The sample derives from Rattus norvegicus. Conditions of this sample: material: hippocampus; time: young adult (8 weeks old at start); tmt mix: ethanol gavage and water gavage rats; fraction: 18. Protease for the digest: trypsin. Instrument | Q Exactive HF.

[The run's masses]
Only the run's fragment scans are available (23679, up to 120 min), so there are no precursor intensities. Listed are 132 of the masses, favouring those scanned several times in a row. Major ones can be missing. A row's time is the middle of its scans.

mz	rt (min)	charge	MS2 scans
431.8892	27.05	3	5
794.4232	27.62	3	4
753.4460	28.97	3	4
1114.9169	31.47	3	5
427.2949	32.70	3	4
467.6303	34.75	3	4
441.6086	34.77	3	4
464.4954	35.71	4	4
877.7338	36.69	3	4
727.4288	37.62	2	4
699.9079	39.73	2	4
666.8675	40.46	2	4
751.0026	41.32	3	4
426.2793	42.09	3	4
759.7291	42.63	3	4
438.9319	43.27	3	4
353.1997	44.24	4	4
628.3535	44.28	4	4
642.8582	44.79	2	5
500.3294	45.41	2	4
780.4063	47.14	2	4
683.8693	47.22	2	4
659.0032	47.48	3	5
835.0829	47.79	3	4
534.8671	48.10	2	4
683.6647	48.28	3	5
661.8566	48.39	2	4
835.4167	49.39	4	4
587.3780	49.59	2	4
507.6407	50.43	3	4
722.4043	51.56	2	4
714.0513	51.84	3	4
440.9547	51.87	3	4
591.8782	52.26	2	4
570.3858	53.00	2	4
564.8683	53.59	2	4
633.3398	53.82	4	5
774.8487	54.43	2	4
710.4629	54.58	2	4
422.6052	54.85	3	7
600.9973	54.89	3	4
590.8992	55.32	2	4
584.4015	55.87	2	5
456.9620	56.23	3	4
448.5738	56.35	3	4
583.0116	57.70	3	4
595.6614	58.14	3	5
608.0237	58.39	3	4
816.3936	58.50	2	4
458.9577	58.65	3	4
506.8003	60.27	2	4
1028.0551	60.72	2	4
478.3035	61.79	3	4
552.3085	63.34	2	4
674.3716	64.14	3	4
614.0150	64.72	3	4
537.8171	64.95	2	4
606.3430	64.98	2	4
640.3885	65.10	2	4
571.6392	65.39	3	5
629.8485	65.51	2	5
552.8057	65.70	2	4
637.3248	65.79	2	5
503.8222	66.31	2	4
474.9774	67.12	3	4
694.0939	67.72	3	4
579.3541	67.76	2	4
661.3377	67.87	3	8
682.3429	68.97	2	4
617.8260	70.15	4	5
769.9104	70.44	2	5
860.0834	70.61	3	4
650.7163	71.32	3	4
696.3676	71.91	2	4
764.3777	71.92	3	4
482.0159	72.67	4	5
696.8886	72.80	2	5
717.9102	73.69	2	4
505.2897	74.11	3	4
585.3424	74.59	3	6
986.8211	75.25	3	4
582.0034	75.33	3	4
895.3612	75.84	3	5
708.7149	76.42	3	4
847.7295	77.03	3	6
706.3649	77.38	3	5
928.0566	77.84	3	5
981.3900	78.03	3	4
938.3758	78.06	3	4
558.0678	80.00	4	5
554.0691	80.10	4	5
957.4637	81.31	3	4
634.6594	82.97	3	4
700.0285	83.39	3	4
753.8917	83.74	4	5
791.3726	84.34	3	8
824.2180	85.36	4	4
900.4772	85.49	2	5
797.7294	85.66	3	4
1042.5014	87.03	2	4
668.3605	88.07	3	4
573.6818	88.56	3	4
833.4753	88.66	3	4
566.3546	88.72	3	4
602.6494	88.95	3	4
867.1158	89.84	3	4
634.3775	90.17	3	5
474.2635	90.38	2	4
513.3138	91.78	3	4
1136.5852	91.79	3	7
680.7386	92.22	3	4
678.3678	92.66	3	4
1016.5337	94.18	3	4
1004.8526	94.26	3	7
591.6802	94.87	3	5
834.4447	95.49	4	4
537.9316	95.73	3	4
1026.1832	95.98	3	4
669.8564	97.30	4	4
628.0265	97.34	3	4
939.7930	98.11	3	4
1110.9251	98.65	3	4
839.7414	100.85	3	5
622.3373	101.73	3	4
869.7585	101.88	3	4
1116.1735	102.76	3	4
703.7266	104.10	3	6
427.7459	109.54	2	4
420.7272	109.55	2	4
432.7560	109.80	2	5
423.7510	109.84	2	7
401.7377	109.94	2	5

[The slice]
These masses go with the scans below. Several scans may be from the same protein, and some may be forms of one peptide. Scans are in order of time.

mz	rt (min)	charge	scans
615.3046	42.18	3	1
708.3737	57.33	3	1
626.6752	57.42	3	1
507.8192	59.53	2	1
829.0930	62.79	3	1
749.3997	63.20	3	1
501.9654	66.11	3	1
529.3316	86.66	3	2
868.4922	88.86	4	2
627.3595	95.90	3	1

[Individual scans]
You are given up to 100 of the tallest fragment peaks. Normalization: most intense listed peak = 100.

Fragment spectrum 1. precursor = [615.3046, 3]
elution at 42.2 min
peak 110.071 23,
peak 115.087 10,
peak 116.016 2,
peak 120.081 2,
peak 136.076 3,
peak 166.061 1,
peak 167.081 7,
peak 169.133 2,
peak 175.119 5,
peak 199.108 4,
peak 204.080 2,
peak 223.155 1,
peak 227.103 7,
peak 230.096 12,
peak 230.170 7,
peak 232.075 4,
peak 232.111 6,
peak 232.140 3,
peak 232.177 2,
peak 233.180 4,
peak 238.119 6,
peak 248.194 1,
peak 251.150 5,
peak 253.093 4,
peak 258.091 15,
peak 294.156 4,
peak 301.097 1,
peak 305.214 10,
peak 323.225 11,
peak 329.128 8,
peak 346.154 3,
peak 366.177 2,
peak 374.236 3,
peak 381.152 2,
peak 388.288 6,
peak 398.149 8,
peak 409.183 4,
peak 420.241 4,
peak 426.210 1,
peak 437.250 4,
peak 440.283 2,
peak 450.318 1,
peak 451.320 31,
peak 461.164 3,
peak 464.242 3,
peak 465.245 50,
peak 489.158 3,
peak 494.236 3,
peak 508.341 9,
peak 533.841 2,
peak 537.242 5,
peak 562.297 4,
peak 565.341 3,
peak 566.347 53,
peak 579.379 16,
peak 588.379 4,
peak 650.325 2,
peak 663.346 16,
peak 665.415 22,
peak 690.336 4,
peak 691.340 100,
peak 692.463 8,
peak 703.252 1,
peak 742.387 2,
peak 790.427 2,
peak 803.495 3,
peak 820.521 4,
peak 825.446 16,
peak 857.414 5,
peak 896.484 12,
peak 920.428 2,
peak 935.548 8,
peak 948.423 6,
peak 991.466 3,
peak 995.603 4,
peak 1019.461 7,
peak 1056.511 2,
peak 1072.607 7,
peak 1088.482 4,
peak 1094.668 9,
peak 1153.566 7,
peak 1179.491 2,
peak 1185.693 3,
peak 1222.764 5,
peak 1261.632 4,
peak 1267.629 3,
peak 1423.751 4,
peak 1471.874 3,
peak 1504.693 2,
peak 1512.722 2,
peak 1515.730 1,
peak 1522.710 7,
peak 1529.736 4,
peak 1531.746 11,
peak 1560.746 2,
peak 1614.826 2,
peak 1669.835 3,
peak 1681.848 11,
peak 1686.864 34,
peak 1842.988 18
Plausible peptides: {"(tmtpro)-C(cam)PEPC(cam)AC(cam)VDK(tmtpro)": 0.99}
Source protein: Immunoglobulin superfamily containing leucine-rich repeat protein 2 (Islr2, M0R4G0)
Matched peaks: y1 at 451.320, y2 at 566.347, y3 at 665.415, y4 at 825.446, y5 at 896.484, y6 at 1056.511, y7 at 1153.566, y9^2 at 690.336, b1 at 465.245, b2 at 562.297, b3 at 691.340, b5 at 948.423, b6 at 1019.461, b7 at 1179.491, a1 at 437.250, a3 at 663.346, a5 at 920.428, a6 at 991.466, internal-PE-CO at 199.108, internal-C(cam)A-CO at 204.080, internal-PE at 227.103, internal-PC(cam)-CO at 230.096, internal-C(cam)A at 232.075, internal-PC(cam) at 258.091, internal-PC(cam)A at 329.128, internal-PC(cam)AC(cam) at 489.158, internal-PC(cam)AC(cam)VD at 703.252, intact tag at 305.214

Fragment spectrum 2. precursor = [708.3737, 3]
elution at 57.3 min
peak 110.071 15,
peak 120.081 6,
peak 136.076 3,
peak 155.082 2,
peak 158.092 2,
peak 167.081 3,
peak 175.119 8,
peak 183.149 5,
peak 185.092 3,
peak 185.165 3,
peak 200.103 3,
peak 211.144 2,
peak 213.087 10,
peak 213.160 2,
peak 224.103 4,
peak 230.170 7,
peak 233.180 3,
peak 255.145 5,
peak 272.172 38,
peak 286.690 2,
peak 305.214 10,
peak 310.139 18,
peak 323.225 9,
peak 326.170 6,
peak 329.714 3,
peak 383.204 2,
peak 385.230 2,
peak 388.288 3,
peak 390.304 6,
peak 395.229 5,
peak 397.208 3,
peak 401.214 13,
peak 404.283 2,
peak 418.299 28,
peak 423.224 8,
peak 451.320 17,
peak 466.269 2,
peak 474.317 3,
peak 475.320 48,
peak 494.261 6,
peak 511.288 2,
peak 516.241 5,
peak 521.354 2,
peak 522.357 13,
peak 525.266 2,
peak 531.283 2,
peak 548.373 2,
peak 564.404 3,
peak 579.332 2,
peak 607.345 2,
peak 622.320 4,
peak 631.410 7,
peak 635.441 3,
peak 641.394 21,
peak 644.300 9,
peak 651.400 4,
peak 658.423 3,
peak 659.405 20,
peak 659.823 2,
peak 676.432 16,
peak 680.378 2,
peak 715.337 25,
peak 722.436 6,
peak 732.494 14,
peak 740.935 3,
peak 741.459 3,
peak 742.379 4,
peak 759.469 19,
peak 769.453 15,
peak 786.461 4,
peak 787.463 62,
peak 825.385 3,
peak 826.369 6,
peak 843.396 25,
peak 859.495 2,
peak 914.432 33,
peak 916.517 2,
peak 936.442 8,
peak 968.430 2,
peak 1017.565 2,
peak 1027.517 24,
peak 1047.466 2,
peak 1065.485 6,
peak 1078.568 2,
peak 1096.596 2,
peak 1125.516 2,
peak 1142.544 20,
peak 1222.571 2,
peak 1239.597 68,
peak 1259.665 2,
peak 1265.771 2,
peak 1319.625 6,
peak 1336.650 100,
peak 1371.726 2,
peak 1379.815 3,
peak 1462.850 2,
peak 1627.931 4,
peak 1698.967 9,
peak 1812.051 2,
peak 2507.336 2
Plausible peptides: {"(tmtpro)-LGPSQPPDLAQAQDEPR": 0.99}
Source protein: RCG49429 (rCG_49429, A6J305)
Matched peaks: y1 at 175.119, y2 at 272.172, y3 at 401.214, y4 at 516.241, y5 at 644.300, y6 at 715.337, y7 at 843.396, y8 at 914.432, y9 at 1027.517, y10 at 1142.544, y11 at 1239.597, y12 at 1336.650, b1 at 418.299, b2 at 475.320, b4 at 659.405, b5 at 787.463, b8 at 1096.596, y1-NH3 at 158.092, y2-NH3 at 255.145, y3-H2O at 383.204, y7-H2O at 825.385, y7-NH3 at 826.369, y10-NH3 at 1125.516, y11-NH3 at 1222.571, y12-NH3 at 1319.625, y12-H2O^2 at 659.823, b4-H2O at 641.394, b5-H2O at 769.453, a1 at 390.304, a4 at 631.410, a5 at 759.469, internal-GP at 155.082, internal-PS-H2O at 167.081, internal-PS at 185.092, internal-AQ at 200.103, internal-PD at 213.087, internal-PPD at 310.139, internal-PDL at 326.170, internal-PDLA at 397.208, internal-PPDL at 423.224, internal-PPDLA at 494.261, internal-PDLAQ at 525.266, internal-PPDLAQ at 622.320, intact tag at 305.214

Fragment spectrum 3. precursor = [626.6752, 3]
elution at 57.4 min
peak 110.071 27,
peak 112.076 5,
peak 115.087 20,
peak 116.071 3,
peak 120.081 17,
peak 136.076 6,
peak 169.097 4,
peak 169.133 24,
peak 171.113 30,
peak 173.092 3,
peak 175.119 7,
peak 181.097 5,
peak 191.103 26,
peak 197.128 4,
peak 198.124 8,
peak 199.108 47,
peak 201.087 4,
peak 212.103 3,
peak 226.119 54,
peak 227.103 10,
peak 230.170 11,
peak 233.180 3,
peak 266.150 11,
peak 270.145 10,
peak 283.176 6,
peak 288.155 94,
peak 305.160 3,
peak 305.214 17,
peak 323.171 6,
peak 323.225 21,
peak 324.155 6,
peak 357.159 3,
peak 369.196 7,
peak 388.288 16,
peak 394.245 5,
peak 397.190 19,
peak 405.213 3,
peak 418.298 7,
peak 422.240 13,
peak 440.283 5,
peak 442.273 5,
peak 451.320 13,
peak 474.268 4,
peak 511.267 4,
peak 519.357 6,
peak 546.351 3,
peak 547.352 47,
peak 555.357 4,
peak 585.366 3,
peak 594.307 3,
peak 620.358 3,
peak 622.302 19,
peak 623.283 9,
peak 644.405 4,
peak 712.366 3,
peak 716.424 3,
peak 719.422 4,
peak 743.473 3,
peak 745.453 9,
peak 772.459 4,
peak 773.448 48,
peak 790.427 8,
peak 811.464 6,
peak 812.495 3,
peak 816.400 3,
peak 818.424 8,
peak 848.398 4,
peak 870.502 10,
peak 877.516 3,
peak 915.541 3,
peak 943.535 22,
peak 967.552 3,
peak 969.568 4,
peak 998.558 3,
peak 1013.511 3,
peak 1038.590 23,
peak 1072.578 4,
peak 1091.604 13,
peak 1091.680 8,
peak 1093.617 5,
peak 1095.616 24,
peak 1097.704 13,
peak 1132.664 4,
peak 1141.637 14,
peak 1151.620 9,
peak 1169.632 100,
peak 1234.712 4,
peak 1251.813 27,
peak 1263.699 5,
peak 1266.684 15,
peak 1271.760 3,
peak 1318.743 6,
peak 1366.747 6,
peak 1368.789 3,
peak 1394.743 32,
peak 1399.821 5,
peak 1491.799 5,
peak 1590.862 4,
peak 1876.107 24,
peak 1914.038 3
Plausible peptides: {"GGK(tmtpro)PEPPAMPQPVPTA": 0.99}
Source protein: Small ribosomal subunit protein uS3 (Rps3, P62909)
Matched peaks: y2 at 191.103, y3 at 288.155, b3 at 547.352, b4 at 644.405, b5 at 773.448, b6 at 870.502, b7 at 967.552, b8 at 1038.590, b9 at 1169.632, b10 at 1266.684, b11 at 1394.743, b12 at 1491.799, b13 at 1590.862, y2-H2O at 173.092, y3-H2O at 270.145, b9-H2O at 1151.620, a3 at 519.357, a5 at 745.453, a9 at 1141.637, a11 at 1366.747, internal-PPA at 266.150, internal-PQP at 323.171, internal-PEP at 324.155, internal-MPQ at 357.159, internal-PPAM at 397.190, internal-PQPV at 422.240, internal-PPAMPQ at 622.302, internal-PEPPAM at 623.283, internal-GK(tmtpro)PE at 716.424, intact tag at 305.214

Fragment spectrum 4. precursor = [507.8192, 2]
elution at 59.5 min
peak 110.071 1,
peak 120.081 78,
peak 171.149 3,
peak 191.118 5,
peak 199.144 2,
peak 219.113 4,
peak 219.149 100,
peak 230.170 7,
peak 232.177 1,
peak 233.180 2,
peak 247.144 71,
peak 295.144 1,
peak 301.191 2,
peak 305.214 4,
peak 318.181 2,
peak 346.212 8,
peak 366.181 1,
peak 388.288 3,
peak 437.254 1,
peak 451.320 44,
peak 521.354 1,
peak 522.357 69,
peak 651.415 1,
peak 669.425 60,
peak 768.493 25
Plausible peptides: none found

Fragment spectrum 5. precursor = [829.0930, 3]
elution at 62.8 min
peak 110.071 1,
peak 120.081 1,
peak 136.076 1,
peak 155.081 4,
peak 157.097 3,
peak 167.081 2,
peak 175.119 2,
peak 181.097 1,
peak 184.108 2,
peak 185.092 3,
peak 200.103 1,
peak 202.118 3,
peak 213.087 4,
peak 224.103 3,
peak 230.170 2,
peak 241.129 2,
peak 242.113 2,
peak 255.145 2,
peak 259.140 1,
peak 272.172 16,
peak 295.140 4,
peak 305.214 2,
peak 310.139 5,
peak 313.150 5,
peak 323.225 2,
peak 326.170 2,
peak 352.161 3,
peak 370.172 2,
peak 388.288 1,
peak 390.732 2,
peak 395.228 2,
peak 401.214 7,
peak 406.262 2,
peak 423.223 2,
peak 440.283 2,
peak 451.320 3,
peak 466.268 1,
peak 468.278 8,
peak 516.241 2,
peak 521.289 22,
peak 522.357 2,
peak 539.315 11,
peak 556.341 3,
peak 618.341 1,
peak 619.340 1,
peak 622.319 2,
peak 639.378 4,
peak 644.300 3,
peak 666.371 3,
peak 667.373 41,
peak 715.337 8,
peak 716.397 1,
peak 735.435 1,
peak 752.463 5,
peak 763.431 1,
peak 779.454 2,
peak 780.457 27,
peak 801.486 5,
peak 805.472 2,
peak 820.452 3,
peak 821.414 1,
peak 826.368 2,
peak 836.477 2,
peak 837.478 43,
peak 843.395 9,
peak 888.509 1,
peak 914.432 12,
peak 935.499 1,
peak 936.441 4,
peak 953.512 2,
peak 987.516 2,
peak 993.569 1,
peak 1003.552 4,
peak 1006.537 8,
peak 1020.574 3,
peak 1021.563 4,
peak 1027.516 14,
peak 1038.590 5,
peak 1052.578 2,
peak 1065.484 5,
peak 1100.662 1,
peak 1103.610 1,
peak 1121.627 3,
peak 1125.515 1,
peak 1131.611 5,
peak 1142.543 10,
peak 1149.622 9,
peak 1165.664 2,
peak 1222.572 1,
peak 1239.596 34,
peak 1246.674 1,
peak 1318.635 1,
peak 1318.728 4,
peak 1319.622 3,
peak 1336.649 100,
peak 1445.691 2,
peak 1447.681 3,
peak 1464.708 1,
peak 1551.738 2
Relative to scan 2, this peptide measures about 362.16 Da heavier. Shared peaks include that scan's y5, y6, y7, y8, y9, y10, y11 and y12. Shifted by that mass: that scan's b1 to 780.457 (b4 here), b2 to 837.478 (b5 here), b4 to 1021.563 (b7 here), b5 to 1149.622 (b8 here).
Plausible peptides: {"(tmtpro)-YAQLGPSQPPDLAQAQDEPR": 0.99}
Source protein: RCG49429 (rCG_49429, A6J305)
Matched peaks: y1 at 175.119, y2 at 272.172, y3 at 401.214, y4 at 516.241, y5 at 644.300, y6 at 715.337, y7 at 843.395, y8 at 914.432, y9 at 1027.516, y10 at 1142.543, y11 at 1239.596, y12 at 1336.649, y13 at 1464.708, y14 at 1551.738, b1 at 468.278, b2 at 539.315, b3 at 667.373, b4 at 780.457, b5 at 837.478, b7 at 1021.563, b8 at 1149.622, b9 at 1246.674, y2-NH3 at 255.145, y7-NH3 at 826.368, y10-NH3 at 1125.515, y11-NH3 at 1222.572, y12-H2O at 1318.635, y12-NH3 at 1319.622, y13-NH3 at 1447.681, b4-NH3 at 763.431, b5-NH3 at 820.452, b7-H2O at 1003.552, b8-H2O at 1131.611, a1 at 440.283, a3 at 639.378, a4 at 752.463, a7 at 993.569, a8 at 1121.627, internal-GP at 155.081, internal-PS-CO at 157.097, internal-PS-H2O at 167.081, internal-PS at 185.092, internal-AQ at 200.103, internal-PD at 213.087, internal-GPS-H2O at 224.103, internal-GPS at 242.113, internal-PSQ-H2O at 295.140, internal-PPD at 310.139, internal-PSQ at 313.150, internal-PDL at 326.170, internal-GPSQ at 370.172, internal-PPDL at 423.223, internal-PPDLAQ at 622.319, imm Y at 136.076, intact tag at 305.214

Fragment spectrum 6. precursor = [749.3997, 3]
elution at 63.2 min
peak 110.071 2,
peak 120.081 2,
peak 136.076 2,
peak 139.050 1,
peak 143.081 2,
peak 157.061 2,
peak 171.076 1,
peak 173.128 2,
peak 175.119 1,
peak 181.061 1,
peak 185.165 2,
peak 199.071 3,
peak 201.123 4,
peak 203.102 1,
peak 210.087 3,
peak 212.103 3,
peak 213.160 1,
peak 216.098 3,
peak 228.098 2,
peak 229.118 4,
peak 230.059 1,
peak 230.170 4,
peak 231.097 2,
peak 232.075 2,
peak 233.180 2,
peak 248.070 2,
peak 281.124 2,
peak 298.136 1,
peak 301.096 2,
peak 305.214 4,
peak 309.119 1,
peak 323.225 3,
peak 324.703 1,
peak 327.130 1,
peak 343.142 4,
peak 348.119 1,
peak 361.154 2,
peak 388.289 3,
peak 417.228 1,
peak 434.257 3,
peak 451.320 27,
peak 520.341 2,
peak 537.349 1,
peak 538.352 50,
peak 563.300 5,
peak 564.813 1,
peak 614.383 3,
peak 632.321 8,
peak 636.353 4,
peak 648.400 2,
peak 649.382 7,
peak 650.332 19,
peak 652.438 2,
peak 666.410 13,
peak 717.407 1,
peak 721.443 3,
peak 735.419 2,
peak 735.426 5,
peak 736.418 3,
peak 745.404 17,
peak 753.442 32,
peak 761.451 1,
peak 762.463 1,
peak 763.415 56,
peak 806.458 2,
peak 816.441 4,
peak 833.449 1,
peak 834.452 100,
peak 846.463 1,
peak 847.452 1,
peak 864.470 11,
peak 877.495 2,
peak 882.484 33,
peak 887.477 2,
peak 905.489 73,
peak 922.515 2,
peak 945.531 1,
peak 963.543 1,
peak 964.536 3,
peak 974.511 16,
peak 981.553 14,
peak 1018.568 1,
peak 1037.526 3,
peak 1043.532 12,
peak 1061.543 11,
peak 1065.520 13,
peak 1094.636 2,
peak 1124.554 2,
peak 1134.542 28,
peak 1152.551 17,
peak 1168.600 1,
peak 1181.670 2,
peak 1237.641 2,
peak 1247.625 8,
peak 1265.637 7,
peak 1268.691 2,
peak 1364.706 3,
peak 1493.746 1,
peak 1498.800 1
Plausible peptides: {"(tmtpro)-EESLAAC(cam)SLVESQSK(tmtpro)": 0.99}
Source protein: Immunoglobulin superfamily containing leucine-rich repeat protein 2 (Islr2, M0R4G0)
Matched peaks: y1 at 451.320, y2 at 538.352, y3 at 666.410, y4 at 753.442, y5 at 882.484, y6 at 981.553, y7 at 1094.636, y8 at 1181.670, b1 at 434.257, b2 at 563.300, b3 at 650.332, b4 at 763.415, b5 at 834.452, b6 at 905.489, b7 at 1065.520, b8 at 1152.551, b9 at 1265.637, b10 at 1364.706, b11 at 1493.746, y2-H2O at 520.341, y3-H2O at 648.400, y3-NH3 at 649.382, y3-H2O^2 at 324.703, y4-H2O at 735.426, y4-NH3 at 736.418, y5-H2O at 864.470, y6-H2O at 963.543, y13-H2O^2 at 833.449, b3-H2O at 632.321, b4-H2O at 745.404, b5-H2O at 816.441, b6-H2O at 887.477, b8-H2O at 1134.542, b9-H2O at 1247.625, a4 at 735.419, a5 at 806.458, a6 at 877.495, a7 at 1037.526, a8 at 1124.554, a9 at 1237.641, internal-AA at 143.081, internal-SL-CO at 173.128, internal-LV-CO at 185.165, internal-SL at 201.123, internal-LV at 213.160, internal-SQ at 216.098, internal-VE at 229.118, internal-C(cam)S-H2O at 230.059, internal-AC(cam) at 232.075, internal-C(cam)S at 248.070, internal-C(cam)SL-H2O at 343.142, internal-C(cam)SL at 361.154, intact tag at 305.214

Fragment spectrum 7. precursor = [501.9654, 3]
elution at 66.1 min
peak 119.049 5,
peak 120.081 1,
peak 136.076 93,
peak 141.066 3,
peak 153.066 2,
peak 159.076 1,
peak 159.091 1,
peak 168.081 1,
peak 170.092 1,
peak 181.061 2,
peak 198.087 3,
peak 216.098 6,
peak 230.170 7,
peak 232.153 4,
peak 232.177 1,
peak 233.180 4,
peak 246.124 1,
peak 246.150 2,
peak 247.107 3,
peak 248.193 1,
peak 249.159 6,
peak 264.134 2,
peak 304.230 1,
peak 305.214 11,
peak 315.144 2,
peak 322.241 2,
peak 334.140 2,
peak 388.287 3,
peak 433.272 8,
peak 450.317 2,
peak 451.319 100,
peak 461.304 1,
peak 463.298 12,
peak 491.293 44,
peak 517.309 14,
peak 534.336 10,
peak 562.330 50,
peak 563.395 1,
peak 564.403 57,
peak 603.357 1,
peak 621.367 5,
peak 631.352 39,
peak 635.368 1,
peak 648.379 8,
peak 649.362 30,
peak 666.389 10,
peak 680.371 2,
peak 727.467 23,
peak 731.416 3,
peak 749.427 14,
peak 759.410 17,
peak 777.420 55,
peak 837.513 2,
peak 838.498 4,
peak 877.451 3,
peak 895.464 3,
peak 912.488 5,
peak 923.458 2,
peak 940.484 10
Plausible peptides: {"(tmtpro)-WASQYLK(tmtpro)": 0.99}
Source protein: Endoplasmic reticulum resident protein 29 (Erp29, P52555)
Matched peaks: y1 at 451.319, y2 at 564.403, y3 at 727.467, b1 at 491.293, b2 at 562.330, b3 at 649.362, b4 at 777.420, b5 at 940.484, y4-H2O at 837.513, y4-NH3 at 838.498, b3-H2O at 631.352, b4-H2O at 759.410, b5-NH3 at 923.458, a1 at 463.298, a2 at 534.336, a3 at 621.367, a4 at 749.427, a5 at 912.488, internal-AS-H2O at 141.066, internal-AS at 159.076, internal-SQ-H2O at 198.087, internal-SQ at 216.098, imm Y at 136.076, imm W at 159.091, intact tag at 305.214

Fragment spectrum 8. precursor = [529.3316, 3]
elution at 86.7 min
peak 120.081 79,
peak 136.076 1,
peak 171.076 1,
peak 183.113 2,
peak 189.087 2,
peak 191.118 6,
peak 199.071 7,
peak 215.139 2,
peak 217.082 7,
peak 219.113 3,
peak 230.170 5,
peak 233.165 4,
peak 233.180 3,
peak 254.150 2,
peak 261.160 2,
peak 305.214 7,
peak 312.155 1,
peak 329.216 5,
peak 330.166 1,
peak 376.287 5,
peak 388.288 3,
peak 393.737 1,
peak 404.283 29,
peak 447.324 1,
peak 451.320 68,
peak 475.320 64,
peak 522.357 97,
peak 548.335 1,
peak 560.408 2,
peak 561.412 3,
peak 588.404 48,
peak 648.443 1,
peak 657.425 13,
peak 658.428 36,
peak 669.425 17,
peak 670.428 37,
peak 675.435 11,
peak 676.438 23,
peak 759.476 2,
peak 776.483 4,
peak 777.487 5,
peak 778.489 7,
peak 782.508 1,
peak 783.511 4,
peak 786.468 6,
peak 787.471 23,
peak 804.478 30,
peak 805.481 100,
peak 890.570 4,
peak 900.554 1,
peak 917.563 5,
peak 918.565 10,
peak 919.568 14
Plausible peptides: {"(tmtpro)-VAISELFAK(tmtpro)": 0.99}
Source protein: Nucleolin (Ncl, P13383)
Matched peaks: y1 at 451.320, y2 at 522.357, y3 at 669.425, y4 at 782.508, b1 at 404.283, b2 at 475.320, b3 at 588.404, b4 at 675.435, b5 at 804.478, b6 at 917.563, b4-H2O at 657.425, b5-H2O at 786.468, a1 at 376.287, a2 at 447.324, a3 at 560.408, a5 at 776.483, internal-SE-CO at 189.087, internal-FA-CO at 191.118, internal-SE-H2O at 199.071, internal-SE at 217.082, internal-FA at 219.113, internal-LF-CO at 233.165, internal-LF at 261.160, internal-ISE-H2O at 312.155, internal-ISE at 330.166, imm F at 120.081, intact tag at 305.214

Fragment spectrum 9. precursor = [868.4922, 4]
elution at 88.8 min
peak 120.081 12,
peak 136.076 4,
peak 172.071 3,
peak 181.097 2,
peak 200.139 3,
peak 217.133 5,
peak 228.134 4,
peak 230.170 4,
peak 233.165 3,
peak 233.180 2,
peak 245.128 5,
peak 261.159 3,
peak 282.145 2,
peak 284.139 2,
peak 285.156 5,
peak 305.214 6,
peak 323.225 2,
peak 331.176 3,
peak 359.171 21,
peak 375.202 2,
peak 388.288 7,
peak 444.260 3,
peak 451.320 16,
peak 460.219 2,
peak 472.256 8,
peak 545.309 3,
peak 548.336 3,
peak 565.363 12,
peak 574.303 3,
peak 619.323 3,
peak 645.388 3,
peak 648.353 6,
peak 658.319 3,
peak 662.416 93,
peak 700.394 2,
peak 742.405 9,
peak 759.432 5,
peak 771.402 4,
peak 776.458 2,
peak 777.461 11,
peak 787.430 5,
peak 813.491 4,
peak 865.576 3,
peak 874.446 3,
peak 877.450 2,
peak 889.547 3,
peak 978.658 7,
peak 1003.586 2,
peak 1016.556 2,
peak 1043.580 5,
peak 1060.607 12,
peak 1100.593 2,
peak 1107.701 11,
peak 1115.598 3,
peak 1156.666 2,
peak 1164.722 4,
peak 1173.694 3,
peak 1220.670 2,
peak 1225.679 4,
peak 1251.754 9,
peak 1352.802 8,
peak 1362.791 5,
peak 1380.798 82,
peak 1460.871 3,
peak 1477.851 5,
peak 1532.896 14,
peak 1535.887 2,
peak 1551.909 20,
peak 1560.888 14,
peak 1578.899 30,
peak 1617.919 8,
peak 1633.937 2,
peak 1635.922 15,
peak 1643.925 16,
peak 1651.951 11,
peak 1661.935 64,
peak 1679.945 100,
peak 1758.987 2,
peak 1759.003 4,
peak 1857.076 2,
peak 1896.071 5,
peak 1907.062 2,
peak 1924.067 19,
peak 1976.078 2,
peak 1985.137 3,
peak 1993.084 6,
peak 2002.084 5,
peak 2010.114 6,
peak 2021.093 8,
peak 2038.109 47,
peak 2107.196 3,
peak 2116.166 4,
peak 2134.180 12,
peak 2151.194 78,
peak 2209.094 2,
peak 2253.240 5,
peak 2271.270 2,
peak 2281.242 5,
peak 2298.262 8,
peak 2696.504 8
Plausible peptides: {"(tmtpro)-QK(tmtpro)IEGSEPTTPFNLFIGNLNPNK(tmtpro)": 0.99}
Source protein: Nucleolin (Ncl, P13383)
Matched peaks: y1 at 451.320, y2 at 565.363, y3 at 662.416, y4 at 776.458, y5 at 889.547, y6 at 1003.586, y7 at 1060.607, y8 at 1173.694, b2 at 865.576, b3 at 978.658, b4 at 1107.701, b5 at 1164.722, b6 at 1251.754, b7 at 1380.798, b8 at 1477.851, b9 at 1578.899, b10 at 1679.945, b12 at 1924.067, b13 at 2038.109, b14 at 2151.194, b15 at 2298.262, y2-NH3 at 548.336, y3-NH3 at 645.388, y4-NH3 at 759.432, y7-NH3 at 1043.580, y8-NH3 at 1156.666, y15-H2O at 1976.078, b7-H2O at 1362.791, b9-H2O at 1560.888, b10-H2O at 1661.935, b11-H2O at 1758.987, b13-NH3 at 2021.093, b14-NH3 at 2134.180, b15-NH3 at 2281.242, b17-H2O^2 at 1225.679, a7 at 1352.802, a10 at 1651.951, a12 at 1896.071, a13 at 2010.114, internal-GN at 172.071, internal-NL-CO at 200.139, internal-PF-CO at 217.133, internal-NL at 228.134, internal-LF-CO at 233.165, internal-PF at 245.128, internal-LF at 261.159, internal-IGN at 285.156, internal-PFN at 359.171, internal-FNL at 375.202, internal-TPFN at 460.219, internal-PFNL at 472.256, internal-PFNLF at 619.323, internal-PTTPFN at 658.319, imm F at 120.081, intact tag at 305.214

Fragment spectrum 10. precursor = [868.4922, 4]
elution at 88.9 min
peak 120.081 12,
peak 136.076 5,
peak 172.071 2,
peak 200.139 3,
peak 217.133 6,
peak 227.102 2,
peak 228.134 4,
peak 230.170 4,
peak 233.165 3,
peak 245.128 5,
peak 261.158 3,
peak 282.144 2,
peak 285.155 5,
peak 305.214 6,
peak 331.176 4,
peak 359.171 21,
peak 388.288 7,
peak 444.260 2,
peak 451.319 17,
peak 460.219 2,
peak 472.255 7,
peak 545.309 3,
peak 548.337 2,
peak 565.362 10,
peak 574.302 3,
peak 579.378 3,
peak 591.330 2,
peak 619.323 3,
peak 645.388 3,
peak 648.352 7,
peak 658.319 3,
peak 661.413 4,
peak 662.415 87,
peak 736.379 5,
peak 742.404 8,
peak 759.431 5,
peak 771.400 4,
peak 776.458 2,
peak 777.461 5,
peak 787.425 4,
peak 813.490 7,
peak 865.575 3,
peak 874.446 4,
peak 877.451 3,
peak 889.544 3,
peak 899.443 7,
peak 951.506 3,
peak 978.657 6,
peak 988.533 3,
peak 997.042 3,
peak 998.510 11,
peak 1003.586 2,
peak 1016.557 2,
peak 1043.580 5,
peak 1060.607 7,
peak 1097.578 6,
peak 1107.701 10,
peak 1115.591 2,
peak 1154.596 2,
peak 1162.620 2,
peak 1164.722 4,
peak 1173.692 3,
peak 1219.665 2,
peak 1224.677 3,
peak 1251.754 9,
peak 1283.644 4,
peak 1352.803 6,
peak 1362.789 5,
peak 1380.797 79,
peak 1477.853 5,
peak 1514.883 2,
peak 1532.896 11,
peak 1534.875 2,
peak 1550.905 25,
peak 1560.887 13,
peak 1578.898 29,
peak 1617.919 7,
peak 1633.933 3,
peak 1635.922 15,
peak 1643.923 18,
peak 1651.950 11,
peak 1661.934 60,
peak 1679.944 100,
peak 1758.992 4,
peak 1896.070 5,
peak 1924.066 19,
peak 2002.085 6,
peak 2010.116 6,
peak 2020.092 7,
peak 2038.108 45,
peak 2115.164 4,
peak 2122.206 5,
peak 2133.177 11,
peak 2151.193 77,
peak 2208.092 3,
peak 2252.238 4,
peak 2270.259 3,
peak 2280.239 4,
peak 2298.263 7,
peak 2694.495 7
Same precursor as scan 9 and at about the same time. Recurring here: scan 9's y1, y2, y3, y4, y5, y6, y7 and y8.
Plausible peptides: {"(tmtpro)-QK(tmtpro)IEGSEPTTPFNLFIGNLNPNK(tmtpro)": 0.99}
Source protein: Nucleolin (Ncl, P13383)
Matched peaks: y1 at 451.319, y2 at 565.362, y3 at 662.415, y4 at 776.458, y5 at 889.544, y6 at 1003.586, y7 at 1060.607, y8 at 1173.692, b2 at 865.575, b3 at 978.657, b4 at 1107.701, b5 at 1164.722, b6 at 1251.754, b7 at 1380.797, b8 at 1477.853, b9 at 1578.898, b10 at 1679.944, b12 at 1924.066, b13 at 2038.108, b14 at 2151.193, b15 at 2298.263, y2-NH3 at 548.337, y3-NH3 at 645.388, y4-NH3 at 759.431, y7-NH3 at 1043.580, b7-H2O at 1362.789, b9-H2O at 1560.887, b10-H2O at 1661.934, b11-H2O at 1758.992, b13-H2O at 2020.092, b14-H2O at 2133.177, b15-H2O at 2280.239, a7 at 1352.803, a9 at 1550.905, a10 at 1651.950, a12 at 1896.070, a13 at 2010.116, a15 at 2270.259, internal-GN at 172.071, internal-NL-CO at 200.139, internal-PF-CO at 217.133, internal-EP at 227.102, internal-NL at 228.134, internal-LF-CO at 233.165, internal-PF at 245.128, internal-LF at 261.158, internal-IGN at 285.155, internal-PFN at 359.171, internal-TPFN at 460.219, internal-PFNL at 472.255, internal-PFNLF at 619.323, internal-PTTPFN at 658.319, imm F at 120.081, intact tag at 305.214

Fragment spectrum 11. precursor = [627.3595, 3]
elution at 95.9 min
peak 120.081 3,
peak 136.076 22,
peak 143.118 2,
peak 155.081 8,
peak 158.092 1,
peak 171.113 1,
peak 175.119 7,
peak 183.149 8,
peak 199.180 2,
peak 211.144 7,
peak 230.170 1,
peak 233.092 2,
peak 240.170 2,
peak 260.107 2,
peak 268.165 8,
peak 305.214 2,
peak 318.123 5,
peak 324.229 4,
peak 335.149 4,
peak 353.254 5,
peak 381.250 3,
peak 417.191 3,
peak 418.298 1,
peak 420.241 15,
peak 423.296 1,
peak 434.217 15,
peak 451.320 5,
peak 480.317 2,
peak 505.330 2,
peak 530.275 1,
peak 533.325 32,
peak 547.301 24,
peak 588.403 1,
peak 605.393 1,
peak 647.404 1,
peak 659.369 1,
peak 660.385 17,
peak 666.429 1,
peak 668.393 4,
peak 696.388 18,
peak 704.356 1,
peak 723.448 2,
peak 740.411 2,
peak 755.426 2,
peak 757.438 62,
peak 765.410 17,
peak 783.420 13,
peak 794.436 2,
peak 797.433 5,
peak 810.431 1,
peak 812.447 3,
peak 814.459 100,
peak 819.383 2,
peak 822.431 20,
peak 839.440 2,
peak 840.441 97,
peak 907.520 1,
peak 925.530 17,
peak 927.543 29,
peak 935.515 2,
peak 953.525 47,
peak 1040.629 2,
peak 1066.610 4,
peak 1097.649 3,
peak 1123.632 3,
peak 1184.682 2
Plausible peptides: {"(tmtpro)-DLYSGLIGPLIVC(cam)R": 0.99}
Source protein: Ceruloplasmin (Cp, P13635)
Matched peaks: y1 at 175.119, y2 at 335.149, y3 at 434.217, y4 at 547.301, y5 at 660.385, y6 at 757.438, y7 at 814.459, y8 at 927.543, y9 at 1040.629, y10 at 1097.649, y11 at 1184.682, b1 at 420.241, b2 at 533.325, b3 at 696.388, b4 at 783.420, b5 at 840.441, b6 at 953.525, b7 at 1066.610, b8 at 1123.632, y1-NH3 at 158.092, y2-NH3 at 318.123, y3-NH3 at 417.191, y4-NH3 at 530.275, y6-NH3 at 740.411, y7-NH3 at 797.433, b4-H2O at 765.410, b5-H2O at 822.431, b6-H2O at 935.515, a2 at 505.330, a3 at 668.393, a4 at 755.426, a5 at 812.447, a6 at 925.530, internal-GL-CO at 143.118, internal-GP at 155.081, internal-GL at 171.113, internal-PL-CO at 183.149, internal-PL at 211.144, internal-VC(cam) at 260.107, internal-IGP at 268.165, internal-PLI at 324.229, internal-LIGP at 381.250, internal-PLIV at 423.296, imm Y at 136.076, intact tag at 305.214

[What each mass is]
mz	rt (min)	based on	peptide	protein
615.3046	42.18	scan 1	(tmtpro)-C(cam)PEPC(cam)AC(cam)VDK(tmtpro)	Islr2
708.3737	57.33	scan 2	(tmtpro)-LGPSQPPDLAQAQDEPR	RCG49429 (A6J305)
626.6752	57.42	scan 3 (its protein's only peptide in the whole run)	GGK(tmtpro)PEPPAMPQPVPTA	Rps3 (rests on one peptide)
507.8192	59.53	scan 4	no label	-
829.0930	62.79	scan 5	(tmtpro)-YAQLGPSQPPDLAQAQDEPR	RCG49429 (A6J305)
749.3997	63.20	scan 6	(tmtpro)-EESLAAC(cam)SLVESQSK(tmtpro)	Islr2
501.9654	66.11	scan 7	(tmtpro)-WASQYLK(tmtpro)	Erp29
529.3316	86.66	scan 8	(tmtpro)-VAISELFAK(tmtpro)	Ncl
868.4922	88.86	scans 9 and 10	(tmtpro)-QK(tmtpro)IEGSEPTTPFNLFIGNLNPNK(tmtpro)	Ncl
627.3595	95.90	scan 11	(tmtpro)-DLYSGLIGPLIVC(cam)R	Cp

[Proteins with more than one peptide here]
- Scans 1 and 6: 2 peptides of Immunoglobulin superfamily containing leucine-rich repeat protein 2 (Islr2, M0R4G0). These scans cover residues 21-30 and 694-708 of its 746 residues.
- Scans 2 and 5: 2 peptides of RCG49429 (rCG_49429, A6J305). These scans cover residues 18-37 of its 219 residues.
- Scans 8, 9 and 10: 2 peptides of Nucleolin (Ncl, P13383). These scans cover residues 300-322 and 329-337 of its 713 residues.